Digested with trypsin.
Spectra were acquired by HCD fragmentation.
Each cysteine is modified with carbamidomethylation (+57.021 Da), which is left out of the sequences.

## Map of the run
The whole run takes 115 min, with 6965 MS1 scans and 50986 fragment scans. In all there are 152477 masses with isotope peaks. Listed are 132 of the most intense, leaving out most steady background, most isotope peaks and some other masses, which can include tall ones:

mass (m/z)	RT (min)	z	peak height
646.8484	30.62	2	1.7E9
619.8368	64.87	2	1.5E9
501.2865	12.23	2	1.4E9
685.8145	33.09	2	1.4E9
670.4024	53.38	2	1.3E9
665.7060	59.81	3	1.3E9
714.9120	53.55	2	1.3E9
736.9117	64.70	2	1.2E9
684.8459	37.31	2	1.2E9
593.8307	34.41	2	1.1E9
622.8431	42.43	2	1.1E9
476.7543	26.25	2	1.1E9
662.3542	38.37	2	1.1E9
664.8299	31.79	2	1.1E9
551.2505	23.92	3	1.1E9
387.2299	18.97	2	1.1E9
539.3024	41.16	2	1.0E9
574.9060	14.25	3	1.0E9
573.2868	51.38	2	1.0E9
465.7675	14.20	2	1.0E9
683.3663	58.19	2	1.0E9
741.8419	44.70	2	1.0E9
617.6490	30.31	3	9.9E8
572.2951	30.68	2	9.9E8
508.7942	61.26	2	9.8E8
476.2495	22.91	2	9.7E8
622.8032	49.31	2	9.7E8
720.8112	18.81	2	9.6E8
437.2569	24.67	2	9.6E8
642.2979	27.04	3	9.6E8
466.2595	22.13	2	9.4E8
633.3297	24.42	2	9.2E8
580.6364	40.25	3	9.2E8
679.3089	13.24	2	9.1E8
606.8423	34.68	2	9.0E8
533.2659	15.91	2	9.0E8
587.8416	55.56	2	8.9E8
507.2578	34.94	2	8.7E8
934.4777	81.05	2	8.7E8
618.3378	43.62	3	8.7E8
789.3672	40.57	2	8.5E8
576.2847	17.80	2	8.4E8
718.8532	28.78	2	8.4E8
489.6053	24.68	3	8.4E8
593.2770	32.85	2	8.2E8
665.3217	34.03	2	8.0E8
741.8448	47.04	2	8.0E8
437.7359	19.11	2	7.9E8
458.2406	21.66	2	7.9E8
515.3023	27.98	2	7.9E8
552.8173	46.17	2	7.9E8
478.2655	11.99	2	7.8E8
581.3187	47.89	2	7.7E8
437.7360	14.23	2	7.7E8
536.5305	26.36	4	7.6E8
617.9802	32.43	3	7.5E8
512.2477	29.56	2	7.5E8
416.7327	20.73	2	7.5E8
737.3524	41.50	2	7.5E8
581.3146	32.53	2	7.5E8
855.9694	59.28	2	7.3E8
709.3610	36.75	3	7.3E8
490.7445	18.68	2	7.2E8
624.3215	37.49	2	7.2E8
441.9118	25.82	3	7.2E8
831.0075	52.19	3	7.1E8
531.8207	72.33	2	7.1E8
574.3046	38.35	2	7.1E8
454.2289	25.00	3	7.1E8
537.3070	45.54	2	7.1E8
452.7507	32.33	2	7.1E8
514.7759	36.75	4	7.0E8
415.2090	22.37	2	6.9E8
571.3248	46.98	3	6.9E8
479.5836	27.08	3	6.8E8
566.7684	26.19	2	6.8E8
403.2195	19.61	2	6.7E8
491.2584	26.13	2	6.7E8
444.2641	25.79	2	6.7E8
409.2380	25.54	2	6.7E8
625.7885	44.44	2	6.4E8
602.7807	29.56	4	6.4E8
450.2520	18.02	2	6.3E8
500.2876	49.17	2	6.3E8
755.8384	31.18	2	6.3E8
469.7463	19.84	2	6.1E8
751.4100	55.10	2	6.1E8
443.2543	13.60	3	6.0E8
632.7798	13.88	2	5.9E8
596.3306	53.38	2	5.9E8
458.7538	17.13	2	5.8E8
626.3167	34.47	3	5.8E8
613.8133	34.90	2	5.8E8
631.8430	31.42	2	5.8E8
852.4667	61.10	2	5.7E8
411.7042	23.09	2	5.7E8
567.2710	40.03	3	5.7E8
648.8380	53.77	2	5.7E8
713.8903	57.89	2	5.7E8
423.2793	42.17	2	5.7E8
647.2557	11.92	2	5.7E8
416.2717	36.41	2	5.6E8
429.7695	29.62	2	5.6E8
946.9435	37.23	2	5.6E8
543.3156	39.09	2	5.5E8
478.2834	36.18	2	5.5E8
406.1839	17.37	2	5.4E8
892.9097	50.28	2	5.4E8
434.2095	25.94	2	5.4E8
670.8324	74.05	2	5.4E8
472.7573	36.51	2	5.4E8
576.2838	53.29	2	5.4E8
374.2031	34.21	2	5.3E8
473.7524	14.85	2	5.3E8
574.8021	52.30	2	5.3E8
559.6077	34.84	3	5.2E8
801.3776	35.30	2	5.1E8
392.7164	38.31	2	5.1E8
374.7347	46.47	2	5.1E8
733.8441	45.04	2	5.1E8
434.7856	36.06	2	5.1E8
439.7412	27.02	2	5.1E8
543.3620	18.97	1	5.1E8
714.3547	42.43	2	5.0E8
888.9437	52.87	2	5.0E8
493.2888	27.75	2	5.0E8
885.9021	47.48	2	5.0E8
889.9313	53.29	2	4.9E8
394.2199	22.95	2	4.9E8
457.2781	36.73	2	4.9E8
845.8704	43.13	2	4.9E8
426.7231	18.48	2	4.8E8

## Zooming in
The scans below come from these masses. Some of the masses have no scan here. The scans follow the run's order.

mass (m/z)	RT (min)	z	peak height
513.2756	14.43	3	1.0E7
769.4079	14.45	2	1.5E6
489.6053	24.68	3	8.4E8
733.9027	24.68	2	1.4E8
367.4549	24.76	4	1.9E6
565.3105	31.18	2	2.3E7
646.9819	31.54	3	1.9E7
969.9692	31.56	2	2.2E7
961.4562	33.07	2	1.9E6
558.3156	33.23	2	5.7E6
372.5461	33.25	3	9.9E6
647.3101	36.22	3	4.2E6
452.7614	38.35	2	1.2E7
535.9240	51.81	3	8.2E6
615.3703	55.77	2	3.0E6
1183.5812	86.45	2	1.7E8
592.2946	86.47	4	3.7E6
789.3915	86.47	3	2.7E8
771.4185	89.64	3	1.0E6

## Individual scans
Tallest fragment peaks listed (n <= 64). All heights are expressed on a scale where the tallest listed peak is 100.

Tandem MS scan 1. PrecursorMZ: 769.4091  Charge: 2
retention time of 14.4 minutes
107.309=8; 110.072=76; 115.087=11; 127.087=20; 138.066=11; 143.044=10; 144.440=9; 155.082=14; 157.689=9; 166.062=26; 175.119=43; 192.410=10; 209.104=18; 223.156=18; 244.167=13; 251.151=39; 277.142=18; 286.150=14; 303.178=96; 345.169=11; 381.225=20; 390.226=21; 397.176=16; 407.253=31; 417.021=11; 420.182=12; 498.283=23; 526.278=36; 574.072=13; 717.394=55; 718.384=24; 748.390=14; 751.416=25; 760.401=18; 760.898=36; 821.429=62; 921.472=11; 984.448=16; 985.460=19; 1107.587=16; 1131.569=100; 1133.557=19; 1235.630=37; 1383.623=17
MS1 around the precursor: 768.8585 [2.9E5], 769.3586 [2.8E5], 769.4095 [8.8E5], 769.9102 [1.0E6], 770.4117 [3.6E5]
Identified fragments: 175.119 [y1] | 303.178 [y2] | 717.394 [y6] | 1131.569 [y10] | 251.151 [b2] | 407.253 [b3] | 821.429 [b7] | 1235.630 [b11] | 286.150 [y2-NH3] | 390.226 [b3-NH3] | 223.156 [a2] | 760.401 [p-H2O(2+)] | 760.898 [p-NH3(2+)] | 110.072 [immonium H]
Match: IHRPTTDSVVEQR (fairly high, 90%)

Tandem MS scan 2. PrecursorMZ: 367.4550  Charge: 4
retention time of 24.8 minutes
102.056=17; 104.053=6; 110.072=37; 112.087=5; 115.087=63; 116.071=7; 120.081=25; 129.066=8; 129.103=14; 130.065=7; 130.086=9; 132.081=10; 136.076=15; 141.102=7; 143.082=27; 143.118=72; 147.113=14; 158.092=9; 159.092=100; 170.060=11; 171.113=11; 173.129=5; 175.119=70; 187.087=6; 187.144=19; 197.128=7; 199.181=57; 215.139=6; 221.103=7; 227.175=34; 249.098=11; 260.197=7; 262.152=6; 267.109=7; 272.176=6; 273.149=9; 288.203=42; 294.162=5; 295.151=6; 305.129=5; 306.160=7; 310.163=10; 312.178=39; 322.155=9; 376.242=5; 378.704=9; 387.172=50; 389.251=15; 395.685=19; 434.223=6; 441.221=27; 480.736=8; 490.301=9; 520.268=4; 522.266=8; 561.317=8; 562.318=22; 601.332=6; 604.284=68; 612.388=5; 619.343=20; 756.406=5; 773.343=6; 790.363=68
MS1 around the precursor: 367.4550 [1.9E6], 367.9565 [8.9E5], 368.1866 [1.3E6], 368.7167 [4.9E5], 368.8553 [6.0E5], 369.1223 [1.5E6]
Identified fragments: 175.119 [y1] | 288.203 [y2] | 389.251 [y3] | 490.301 [y4] | 619.343 [y5] | 756.406 [y6] | 378.704 [y6(2+)] | 227.175 [b2] | 158.092 [y1-NH3] | 601.332 [y5-H2O] | 434.223 [y7-NH3(2+)] | 199.181 [a2] | 102.056 [immonium E] | 110.072 [immonium H] | 112.087 [immonium R-NH3]
Match: IILNEQHETTIR (high, 99%)

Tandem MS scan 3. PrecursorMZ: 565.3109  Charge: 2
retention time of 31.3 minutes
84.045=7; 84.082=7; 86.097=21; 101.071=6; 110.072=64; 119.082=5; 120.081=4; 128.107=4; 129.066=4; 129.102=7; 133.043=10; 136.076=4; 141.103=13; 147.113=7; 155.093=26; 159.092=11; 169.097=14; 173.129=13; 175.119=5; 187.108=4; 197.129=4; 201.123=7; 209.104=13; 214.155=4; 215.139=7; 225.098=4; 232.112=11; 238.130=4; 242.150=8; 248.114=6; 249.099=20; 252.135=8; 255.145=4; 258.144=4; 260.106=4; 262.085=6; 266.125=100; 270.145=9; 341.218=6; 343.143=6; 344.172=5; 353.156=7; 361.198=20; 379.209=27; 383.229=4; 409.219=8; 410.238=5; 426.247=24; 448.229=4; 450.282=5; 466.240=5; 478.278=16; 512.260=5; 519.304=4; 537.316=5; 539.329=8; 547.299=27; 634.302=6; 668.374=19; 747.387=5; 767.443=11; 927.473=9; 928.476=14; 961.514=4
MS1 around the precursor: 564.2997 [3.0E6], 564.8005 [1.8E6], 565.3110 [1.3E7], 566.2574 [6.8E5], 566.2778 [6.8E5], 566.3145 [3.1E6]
Identified fragments: 147.113 [y1] | 634.302 [y6] | 747.387 [y7] | 961.514 [y9] | 169.097 [b2] | 270.145 [b3] | 383.229 [b4] | 129.102 [y1-H2O] | 258.144 [y2-H2O] | 252.135 [b3-H2O] | 141.103 [a2] | 242.150 [a3] | 84.045 [immonium E-H2O] | 84.082 [immonium K-NH3] | 86.097 [immonium L/I]
Match: PATLLGVSDEK (medium, 75%) / other (very low, 25%)

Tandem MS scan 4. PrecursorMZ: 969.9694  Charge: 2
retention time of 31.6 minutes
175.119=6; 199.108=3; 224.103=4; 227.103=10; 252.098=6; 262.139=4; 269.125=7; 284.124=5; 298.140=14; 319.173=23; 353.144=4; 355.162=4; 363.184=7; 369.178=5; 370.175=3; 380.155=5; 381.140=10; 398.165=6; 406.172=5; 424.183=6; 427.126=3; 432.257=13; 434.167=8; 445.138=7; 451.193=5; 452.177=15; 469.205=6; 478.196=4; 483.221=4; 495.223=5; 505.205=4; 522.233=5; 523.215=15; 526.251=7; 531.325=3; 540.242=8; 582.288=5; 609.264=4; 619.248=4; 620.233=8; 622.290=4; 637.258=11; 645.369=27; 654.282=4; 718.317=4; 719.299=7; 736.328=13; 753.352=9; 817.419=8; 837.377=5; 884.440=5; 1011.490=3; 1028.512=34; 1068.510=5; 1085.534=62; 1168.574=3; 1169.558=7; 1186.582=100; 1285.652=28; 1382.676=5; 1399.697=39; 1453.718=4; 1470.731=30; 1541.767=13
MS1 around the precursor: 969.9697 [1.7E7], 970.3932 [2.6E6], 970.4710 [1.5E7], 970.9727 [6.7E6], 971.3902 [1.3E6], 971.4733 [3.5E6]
Identified fragments: 175.119 [y1] | 319.173 [y3] | 432.257 [y4] | 531.325 [y5] | 645.369 [y6] | 817.419 [y8] | 1028.512 [y10] | 1085.534 [y11] | 1186.582 [y12] | 1285.652 [y13] | 1399.697 [y14] | 1470.731 [y15] | 1541.767 [y16] | 884.440 [y18(2+)] | 269.125 [b3] | 398.165 [b4] | 469.205 [b5] | 540.242 [b6] | 654.282 [b7] | 753.352 [b8] | 1011.490 [y10-NH3] | 1068.510 [y11-NH3] | 1168.574 [y12-H2O] | 1169.558 [y12-NH3] | 1382.676 [y14-NH3] | 252.098 [b3-NH3] | 380.155 [b4-H2O] | 381.140 [b4-NH3] | 451.193 [b5-H2O] | 452.177 [b5-NH3] | 522.233 [b6-H2O] | 523.215 [b6-NH3] | 637.258 [b7-NH3] | 736.328 [b8-NH3] | 837.377 [b9-NH3] | 370.175 [a4] | 199.108 [PE-CO internal] | 227.103 [PE internal] | 284.124 [GPE internal] | 298.140 [PEA internal] | 355.162 [GPEA internal] | 369.178 [PEAA internal] | 483.221 [PEAAN internal] | 582.288 [PEAANV internal]
Match: NGPEAANVTGPNGDNVIGSR (high, 99%)

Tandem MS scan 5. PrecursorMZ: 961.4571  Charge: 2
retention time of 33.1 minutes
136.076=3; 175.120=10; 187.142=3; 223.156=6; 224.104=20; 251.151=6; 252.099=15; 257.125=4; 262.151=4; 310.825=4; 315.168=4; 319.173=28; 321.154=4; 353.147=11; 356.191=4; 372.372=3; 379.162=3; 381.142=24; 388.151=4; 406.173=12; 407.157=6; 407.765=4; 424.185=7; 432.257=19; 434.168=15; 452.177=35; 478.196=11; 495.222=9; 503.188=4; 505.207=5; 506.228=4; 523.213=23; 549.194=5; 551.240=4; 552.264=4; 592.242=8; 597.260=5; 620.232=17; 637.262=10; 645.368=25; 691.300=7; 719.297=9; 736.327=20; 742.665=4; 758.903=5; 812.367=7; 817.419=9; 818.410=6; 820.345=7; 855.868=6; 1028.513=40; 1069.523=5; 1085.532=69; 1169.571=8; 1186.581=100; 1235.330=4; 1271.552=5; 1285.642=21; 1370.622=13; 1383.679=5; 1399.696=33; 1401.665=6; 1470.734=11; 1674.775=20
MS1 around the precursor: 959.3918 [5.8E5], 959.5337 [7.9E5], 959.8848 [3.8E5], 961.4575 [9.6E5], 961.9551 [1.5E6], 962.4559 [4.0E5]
Relative to scan 4, this peptide measures about 17.02 Da lighter. Shared peaks include that scan's y6, y8, y10, y11, y12, y13, y14 and y15. Shifted by that mass: scan 4's b3 to 252.099, b4 to 381.142, b5 to 452.177, b6 to 523.213, b7 to 637.262.
Identified fragments: 175.120 [y1] | 262.151 [y2] | 319.173 [y3] | 432.257 [y4] | 645.368 [y6] | 817.419 [y8] | 1028.513 [y10] | 1085.532 [y11] | 1186.581 [y12] | 1285.642 [y13] | 1399.696 [y14] | 1470.734 [y15] | 252.099 [b3] | 381.142 [b4] | 452.177 [b5] | 523.213 [b6] | 637.262 [b7] | 736.327 [b8] | 434.168 [b5-H2O] | 505.207 [b6-H2O] | 620.232 [b7-NH3] | 719.297 [b8-NH3] | 820.345 [b9-NH3] | 224.104 [a3] | 353.147 [a4] | 424.185 [a5] | 495.222 [a6] | 257.125 [AAN internal] | 315.168 [NVT internal] | 356.191 [AANV internal] | 597.260 [PNGDNV internal]
Match: N[Ammonia-loss]GPEAANVTGPNGDNVIGSR (medium, 70%) / other (very low, 30%)

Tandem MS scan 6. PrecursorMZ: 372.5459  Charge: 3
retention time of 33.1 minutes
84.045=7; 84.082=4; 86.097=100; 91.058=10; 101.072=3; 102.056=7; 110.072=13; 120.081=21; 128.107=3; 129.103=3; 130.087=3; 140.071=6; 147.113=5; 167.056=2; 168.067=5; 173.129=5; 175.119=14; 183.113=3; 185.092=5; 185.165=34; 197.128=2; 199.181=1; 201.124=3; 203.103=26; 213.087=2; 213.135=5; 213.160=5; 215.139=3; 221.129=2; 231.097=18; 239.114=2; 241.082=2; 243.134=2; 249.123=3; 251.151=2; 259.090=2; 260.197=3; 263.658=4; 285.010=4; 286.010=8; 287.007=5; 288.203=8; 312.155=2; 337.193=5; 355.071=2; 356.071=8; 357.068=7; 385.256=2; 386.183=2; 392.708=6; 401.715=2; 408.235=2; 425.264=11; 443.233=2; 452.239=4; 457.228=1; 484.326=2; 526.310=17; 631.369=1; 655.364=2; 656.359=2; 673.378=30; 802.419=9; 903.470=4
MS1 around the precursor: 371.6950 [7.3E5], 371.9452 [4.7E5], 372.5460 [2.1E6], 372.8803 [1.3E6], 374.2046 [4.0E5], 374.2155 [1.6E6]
Identified fragments: 175.119 [y1] | 288.203 [y2] | 425.264 [y3] | 213.135 [y3(2+)] | 526.310 [y4] | 263.658 [y4(2+)] | 673.378 [y5] | 337.193 [y5(2+)] | 802.419 [y6] | 401.715 [y6(2+)] | 903.470 [y7] | 452.239 [y7(2+)] | 213.160 [b2] | 408.235 [y3-NH3] | 655.364 [y5-H2O] | 392.708 [y6-H2O(2+)] | 443.233 [y7-H2O(2+)] | 185.165 [a2] | 173.129 [VT-CO internal] | 183.113 [VT-H2O internal] | 201.124 [VT internal] | 203.103 [TE-CO internal] | 213.087 [TE-H2O internal] | 221.129 [FT-CO internal] | 231.097 [TE internal] | 239.114 [TH internal] | 249.123 [FT internal] | 251.151 [HL internal] | 386.183 [FTH internal] | 84.045 [immonium E-H2O] | 86.097 [immonium L/I] | 102.056 [immonium E] | 110.072 [immonium H] | 120.081 [immonium F]
Match: LVTEFTHLR (high, 99%)

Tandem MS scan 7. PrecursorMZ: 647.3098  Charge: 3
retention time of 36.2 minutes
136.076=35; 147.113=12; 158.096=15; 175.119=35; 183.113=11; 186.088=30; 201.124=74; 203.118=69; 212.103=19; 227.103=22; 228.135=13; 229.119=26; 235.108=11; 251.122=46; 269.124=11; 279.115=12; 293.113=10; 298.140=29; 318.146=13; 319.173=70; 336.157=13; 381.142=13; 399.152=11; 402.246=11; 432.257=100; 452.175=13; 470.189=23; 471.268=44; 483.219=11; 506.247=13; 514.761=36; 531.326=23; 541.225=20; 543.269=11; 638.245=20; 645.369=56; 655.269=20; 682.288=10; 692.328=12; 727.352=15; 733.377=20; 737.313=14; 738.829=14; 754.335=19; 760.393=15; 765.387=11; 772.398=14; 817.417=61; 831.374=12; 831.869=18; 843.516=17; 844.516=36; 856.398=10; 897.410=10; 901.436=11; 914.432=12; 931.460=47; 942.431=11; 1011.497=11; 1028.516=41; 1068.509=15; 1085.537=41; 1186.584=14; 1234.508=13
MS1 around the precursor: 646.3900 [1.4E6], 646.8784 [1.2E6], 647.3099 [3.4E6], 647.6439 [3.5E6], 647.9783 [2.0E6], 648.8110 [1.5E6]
Against scan 4, the neutral mass is about 0.98 Da heavier. The peaks in common include scan 4's y3, y4, y5, y6, y8, y10, y11 and y12. Moved by the same mass: scan 4's b4 to 399.152, b5 to 470.189, b6 to 541.225, b7 to 655.269, b8 to 754.335.
Identified fragments: 175.119 [y1] | 319.173 [y3] | 432.257 [y4] | 531.326 [y5] | 645.369 [y6] | 760.393 [y7] | 817.417 [y8] | 931.460 [y9] | 1028.516 [y10] | 514.761 [y10(2+)] | 1085.537 [y11] | 543.269 [y11(2+)] | 1186.584 [y12] | 399.152 [b4] | 470.189 [b5] | 541.225 [b6] | 655.269 [b7] | 754.335 [b8] | 914.432 [y9-NH3] | 506.247 [y10-NH3(2+)] | 1068.509 [y11-NH3] | 727.352 [y15-NH3(2+)] | 381.142 [b4-H2O] | 452.175 [b5-H2O] | 638.245 [b7-NH3] | 737.313 [b8-NH3] | 183.113 [VT-H2O internal] | 186.088 [AN internal] | 201.124 [VT internal] | 212.103 [PN internal] | 227.103 [PE internal] | 269.124 [GPN internal] | 298.140 [PEA internal] | 483.219 [PEAAN internal]
Match: N[Deamidated]GPEAANVTGPNGDNVIGSR (fairly high, 95%)

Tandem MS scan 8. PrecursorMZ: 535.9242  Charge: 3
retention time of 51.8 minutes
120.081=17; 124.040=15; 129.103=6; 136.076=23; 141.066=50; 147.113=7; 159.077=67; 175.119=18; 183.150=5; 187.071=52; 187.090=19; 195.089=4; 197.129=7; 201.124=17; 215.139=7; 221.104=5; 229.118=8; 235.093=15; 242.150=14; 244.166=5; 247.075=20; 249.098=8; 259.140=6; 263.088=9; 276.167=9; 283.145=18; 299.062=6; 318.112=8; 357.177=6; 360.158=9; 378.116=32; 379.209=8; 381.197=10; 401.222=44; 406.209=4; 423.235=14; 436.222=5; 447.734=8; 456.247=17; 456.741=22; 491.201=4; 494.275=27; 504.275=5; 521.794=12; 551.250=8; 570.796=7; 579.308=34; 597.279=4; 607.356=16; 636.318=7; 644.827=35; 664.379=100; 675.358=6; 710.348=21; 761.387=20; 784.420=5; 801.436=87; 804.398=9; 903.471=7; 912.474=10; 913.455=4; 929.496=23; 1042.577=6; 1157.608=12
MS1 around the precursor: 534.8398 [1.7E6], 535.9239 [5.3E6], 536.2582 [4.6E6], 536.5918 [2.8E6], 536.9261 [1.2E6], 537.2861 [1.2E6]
Identified fragments: 175.119 [y1] | 276.167 [y2] | 423.235 [y3] | 494.275 [y4] | 607.356 [y5] | 664.379 [y6] | 801.436 [y7] | 401.222 [y7(2+)] | 929.496 [y8] | 1042.577 [y9] | 521.794 [y9(2+)] | 1157.608 [y10] | 579.308 [y10(2+)] | 644.827 [y11(2+)] | 710.348 [y12(2+)] | 187.071 [b2] | 318.112 [b3] | 259.140 [y2-NH3] | 406.209 [y3-NH3] | 912.474 [y8-NH3] | 456.247 [y8-H2O(2+)] | 456.741 [y8-NH3(2+)] | 570.796 [y10-NH3(2+)] | 636.318 [y11-NH3(2+)] | 491.201 [b9-H2O(2+)] | 159.077 [a2] | 195.089 [HG internal] | 201.124 [DL-CO internal] | 229.118 [DL internal] | 235.093 [MM-CO internal] | 242.150 [LQ internal] | 247.075 [MD internal] | 263.088 [MM internal] | 357.177 [DLQ internal] | 360.158 [MDL internal] | 378.116 [MMD internal] | 379.209 [LQH internal] | 120.081 [immonium F]
Match: GEMMDLQHGLAFTR (high, 99%)

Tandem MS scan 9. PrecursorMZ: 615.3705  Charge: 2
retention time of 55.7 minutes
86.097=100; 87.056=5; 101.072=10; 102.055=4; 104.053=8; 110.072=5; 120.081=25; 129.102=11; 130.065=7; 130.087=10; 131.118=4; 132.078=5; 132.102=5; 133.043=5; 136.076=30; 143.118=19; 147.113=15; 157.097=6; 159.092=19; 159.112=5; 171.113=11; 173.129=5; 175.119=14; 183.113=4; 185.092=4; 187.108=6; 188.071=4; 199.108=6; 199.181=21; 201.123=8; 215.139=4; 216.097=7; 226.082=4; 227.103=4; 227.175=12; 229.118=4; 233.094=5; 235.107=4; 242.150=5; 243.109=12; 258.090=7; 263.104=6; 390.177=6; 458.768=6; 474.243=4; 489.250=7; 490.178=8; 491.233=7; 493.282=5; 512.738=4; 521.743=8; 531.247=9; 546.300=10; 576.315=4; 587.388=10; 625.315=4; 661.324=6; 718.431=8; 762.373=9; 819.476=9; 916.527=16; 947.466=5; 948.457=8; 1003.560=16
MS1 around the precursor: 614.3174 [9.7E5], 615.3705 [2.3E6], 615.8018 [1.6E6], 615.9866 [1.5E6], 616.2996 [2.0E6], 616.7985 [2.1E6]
Identified fragments: 175.119 [y1] | 587.388 [y5] | 718.431 [y6] | 819.476 [y7] | 916.527 [y8] | 458.768 [y8(2+)] | 1003.560 [y9] | 227.175 [b2] | 493.282 [y9-H2O(2+)] | 199.181 [a2] | 86.097 [immonium L/I] | 104.053 [immonium M]
Match: LLSPTMSLIVR (high, 99%)
Apparently also in the isolation window: LQSQVTLQWTDGNTVR [z=3] - 242.150 [b2] | 546.300 [y5] | 661.324 [y6] | 762.373 [y7] | 948.457 [y8]

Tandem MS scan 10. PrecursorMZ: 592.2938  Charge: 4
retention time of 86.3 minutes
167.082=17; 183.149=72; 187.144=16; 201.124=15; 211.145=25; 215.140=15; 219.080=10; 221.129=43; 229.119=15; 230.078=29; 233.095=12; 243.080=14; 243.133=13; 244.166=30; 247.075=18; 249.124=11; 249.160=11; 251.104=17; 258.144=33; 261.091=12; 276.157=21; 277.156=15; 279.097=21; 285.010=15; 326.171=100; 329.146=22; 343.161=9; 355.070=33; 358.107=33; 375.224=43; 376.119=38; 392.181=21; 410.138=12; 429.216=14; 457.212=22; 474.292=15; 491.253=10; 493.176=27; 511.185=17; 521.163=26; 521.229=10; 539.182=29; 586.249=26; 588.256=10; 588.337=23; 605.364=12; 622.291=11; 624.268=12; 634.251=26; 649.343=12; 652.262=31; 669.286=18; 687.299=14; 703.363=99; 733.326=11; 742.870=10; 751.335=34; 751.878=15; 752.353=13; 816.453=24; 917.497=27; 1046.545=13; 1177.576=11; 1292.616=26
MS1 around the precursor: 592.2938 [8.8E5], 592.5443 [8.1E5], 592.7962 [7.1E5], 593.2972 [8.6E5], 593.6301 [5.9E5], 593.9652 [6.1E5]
Identified fragments: 276.157 [y2] | 375.224 [y3] | 474.292 [y4] | 588.337 [y5] | 703.363 [y6] | 816.453 [y7] | 917.497 [y8] | 1046.545 [y9] | 1177.576 [y10] | 1292.616 [y11] | 751.878 [y13(2+)] | 261.091 [b2] | 376.119 [b3] | 539.182 [b4] | 652.262 [b5] | 751.335 [b6] | 258.144 [y2-H2O] | 742.870 [y13-H2O(2+)] | 243.080 [b2-H2O] | 358.107 [b3-H2O] | 634.251 [b5-H2O] | 733.326 [b6-H2O] | 233.095 [a2] | 511.185 [a4] | 624.268 [a5] | 183.149 [LP-CO internal] | 187.144 [TI-CO internal] | 201.124 [ID-CO internal] | 211.145 [LP internal] | 215.140 [TI internal] | 219.080 [MD-CO internal] | 229.119 [ID internal] | 230.078 [DN internal] | 247.075 [MD internal] | 249.160 [YI-CO internal] | 251.104 [DY-CO internal] | 277.156 [YI internal] | 279.097 [DY internal] | 326.171 [PID internal] | 329.146 [DNV internal] | 343.161 [IDN internal] | 392.181 [DYI internal] | 410.138 [MDY internal] | 457.212 [PIDM internal] | 491.253 [DYIV internal] | 687.299 [PIDMET internal]
Match: EMDYIVLPIDMETIDNVVEK (high, 99%)

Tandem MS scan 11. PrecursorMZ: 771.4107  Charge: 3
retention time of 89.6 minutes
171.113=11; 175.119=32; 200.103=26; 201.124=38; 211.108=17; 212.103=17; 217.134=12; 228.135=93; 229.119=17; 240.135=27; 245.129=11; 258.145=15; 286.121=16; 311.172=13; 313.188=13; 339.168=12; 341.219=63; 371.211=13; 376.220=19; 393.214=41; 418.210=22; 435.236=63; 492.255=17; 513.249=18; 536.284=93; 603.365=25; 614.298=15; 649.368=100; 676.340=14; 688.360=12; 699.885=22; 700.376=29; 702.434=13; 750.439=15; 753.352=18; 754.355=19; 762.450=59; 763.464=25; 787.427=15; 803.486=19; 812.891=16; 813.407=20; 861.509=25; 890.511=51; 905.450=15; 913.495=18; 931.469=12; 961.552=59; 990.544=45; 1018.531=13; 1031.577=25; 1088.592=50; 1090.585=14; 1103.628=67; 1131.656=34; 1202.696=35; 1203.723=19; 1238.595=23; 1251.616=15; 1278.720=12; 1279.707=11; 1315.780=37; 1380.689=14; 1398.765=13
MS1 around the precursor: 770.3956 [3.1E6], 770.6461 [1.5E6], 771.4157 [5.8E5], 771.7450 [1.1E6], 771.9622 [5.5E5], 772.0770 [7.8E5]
Identified fragments: 175.119 [y1] | 435.236 [y3] | 536.284 [y4] | 649.368 [y5] | 762.450 [y6] | 890.511 [y7] | 961.552 [y8] | 1131.656 [y10] | 1278.720 [y11] | 201.124 [b2] | 258.145 [b3] | 1238.595 [b12] | 418.210 [y3-NH3] | 240.135 [b3-H2O] | 286.121 [PGM internal] | 313.188 [IAQ internal] | 513.249 [PGMLN internal] | 614.298 [PGMLNT internal]
Match: ISGYPGMLNTFGIAQLLTPYR (high, 99%)
Apparently also in the isolation window: VQLVIETTLAVAGTK [z=2] - 228.135 [b2] | 341.219 [b3] | 376.220 [y4] | 861.509 [y9] | 990.544 [y10] | 1103.628 [y11] | 1202.696 [y12] | 1315.780 [y13]

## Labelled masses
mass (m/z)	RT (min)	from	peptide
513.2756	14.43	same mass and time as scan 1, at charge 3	IHRPTTDSVVEQR
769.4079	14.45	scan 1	IHRPTTDSVVEQR
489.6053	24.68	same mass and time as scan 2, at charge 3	IILNEQHETTIR
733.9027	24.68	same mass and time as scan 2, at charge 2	IILNEQHETTIR
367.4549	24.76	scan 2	IILNEQHETTIR
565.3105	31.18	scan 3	PATLLGVSDEK (uncertain)
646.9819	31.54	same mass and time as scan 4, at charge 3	NGPEAANVTGPNGDNVIGSR
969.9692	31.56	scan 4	NGPEAANVTGPNGDNVIGSR
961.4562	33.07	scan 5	N[Ammonia-loss]GPEAANVTGPNGDNVIGSR (uncertain)
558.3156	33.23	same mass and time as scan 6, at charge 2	LVTEFTHLR
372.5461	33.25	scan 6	LVTEFTHLR
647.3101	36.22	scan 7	N[Deamidated]GPEAANVTGPNGDNVIGSR
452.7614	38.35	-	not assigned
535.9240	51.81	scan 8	GEMMDLQHGLAFTR
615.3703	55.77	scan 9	LLSPTMSLIVR
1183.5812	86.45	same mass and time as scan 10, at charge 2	EMDYIVLPIDMETIDNVVEK
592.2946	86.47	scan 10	EMDYIVLPIDMETIDNVVEK
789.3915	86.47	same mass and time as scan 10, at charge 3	EMDYIVLPIDMETIDNVVEK
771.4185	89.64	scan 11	ISGYPGMLNTFGIAQLLTPYR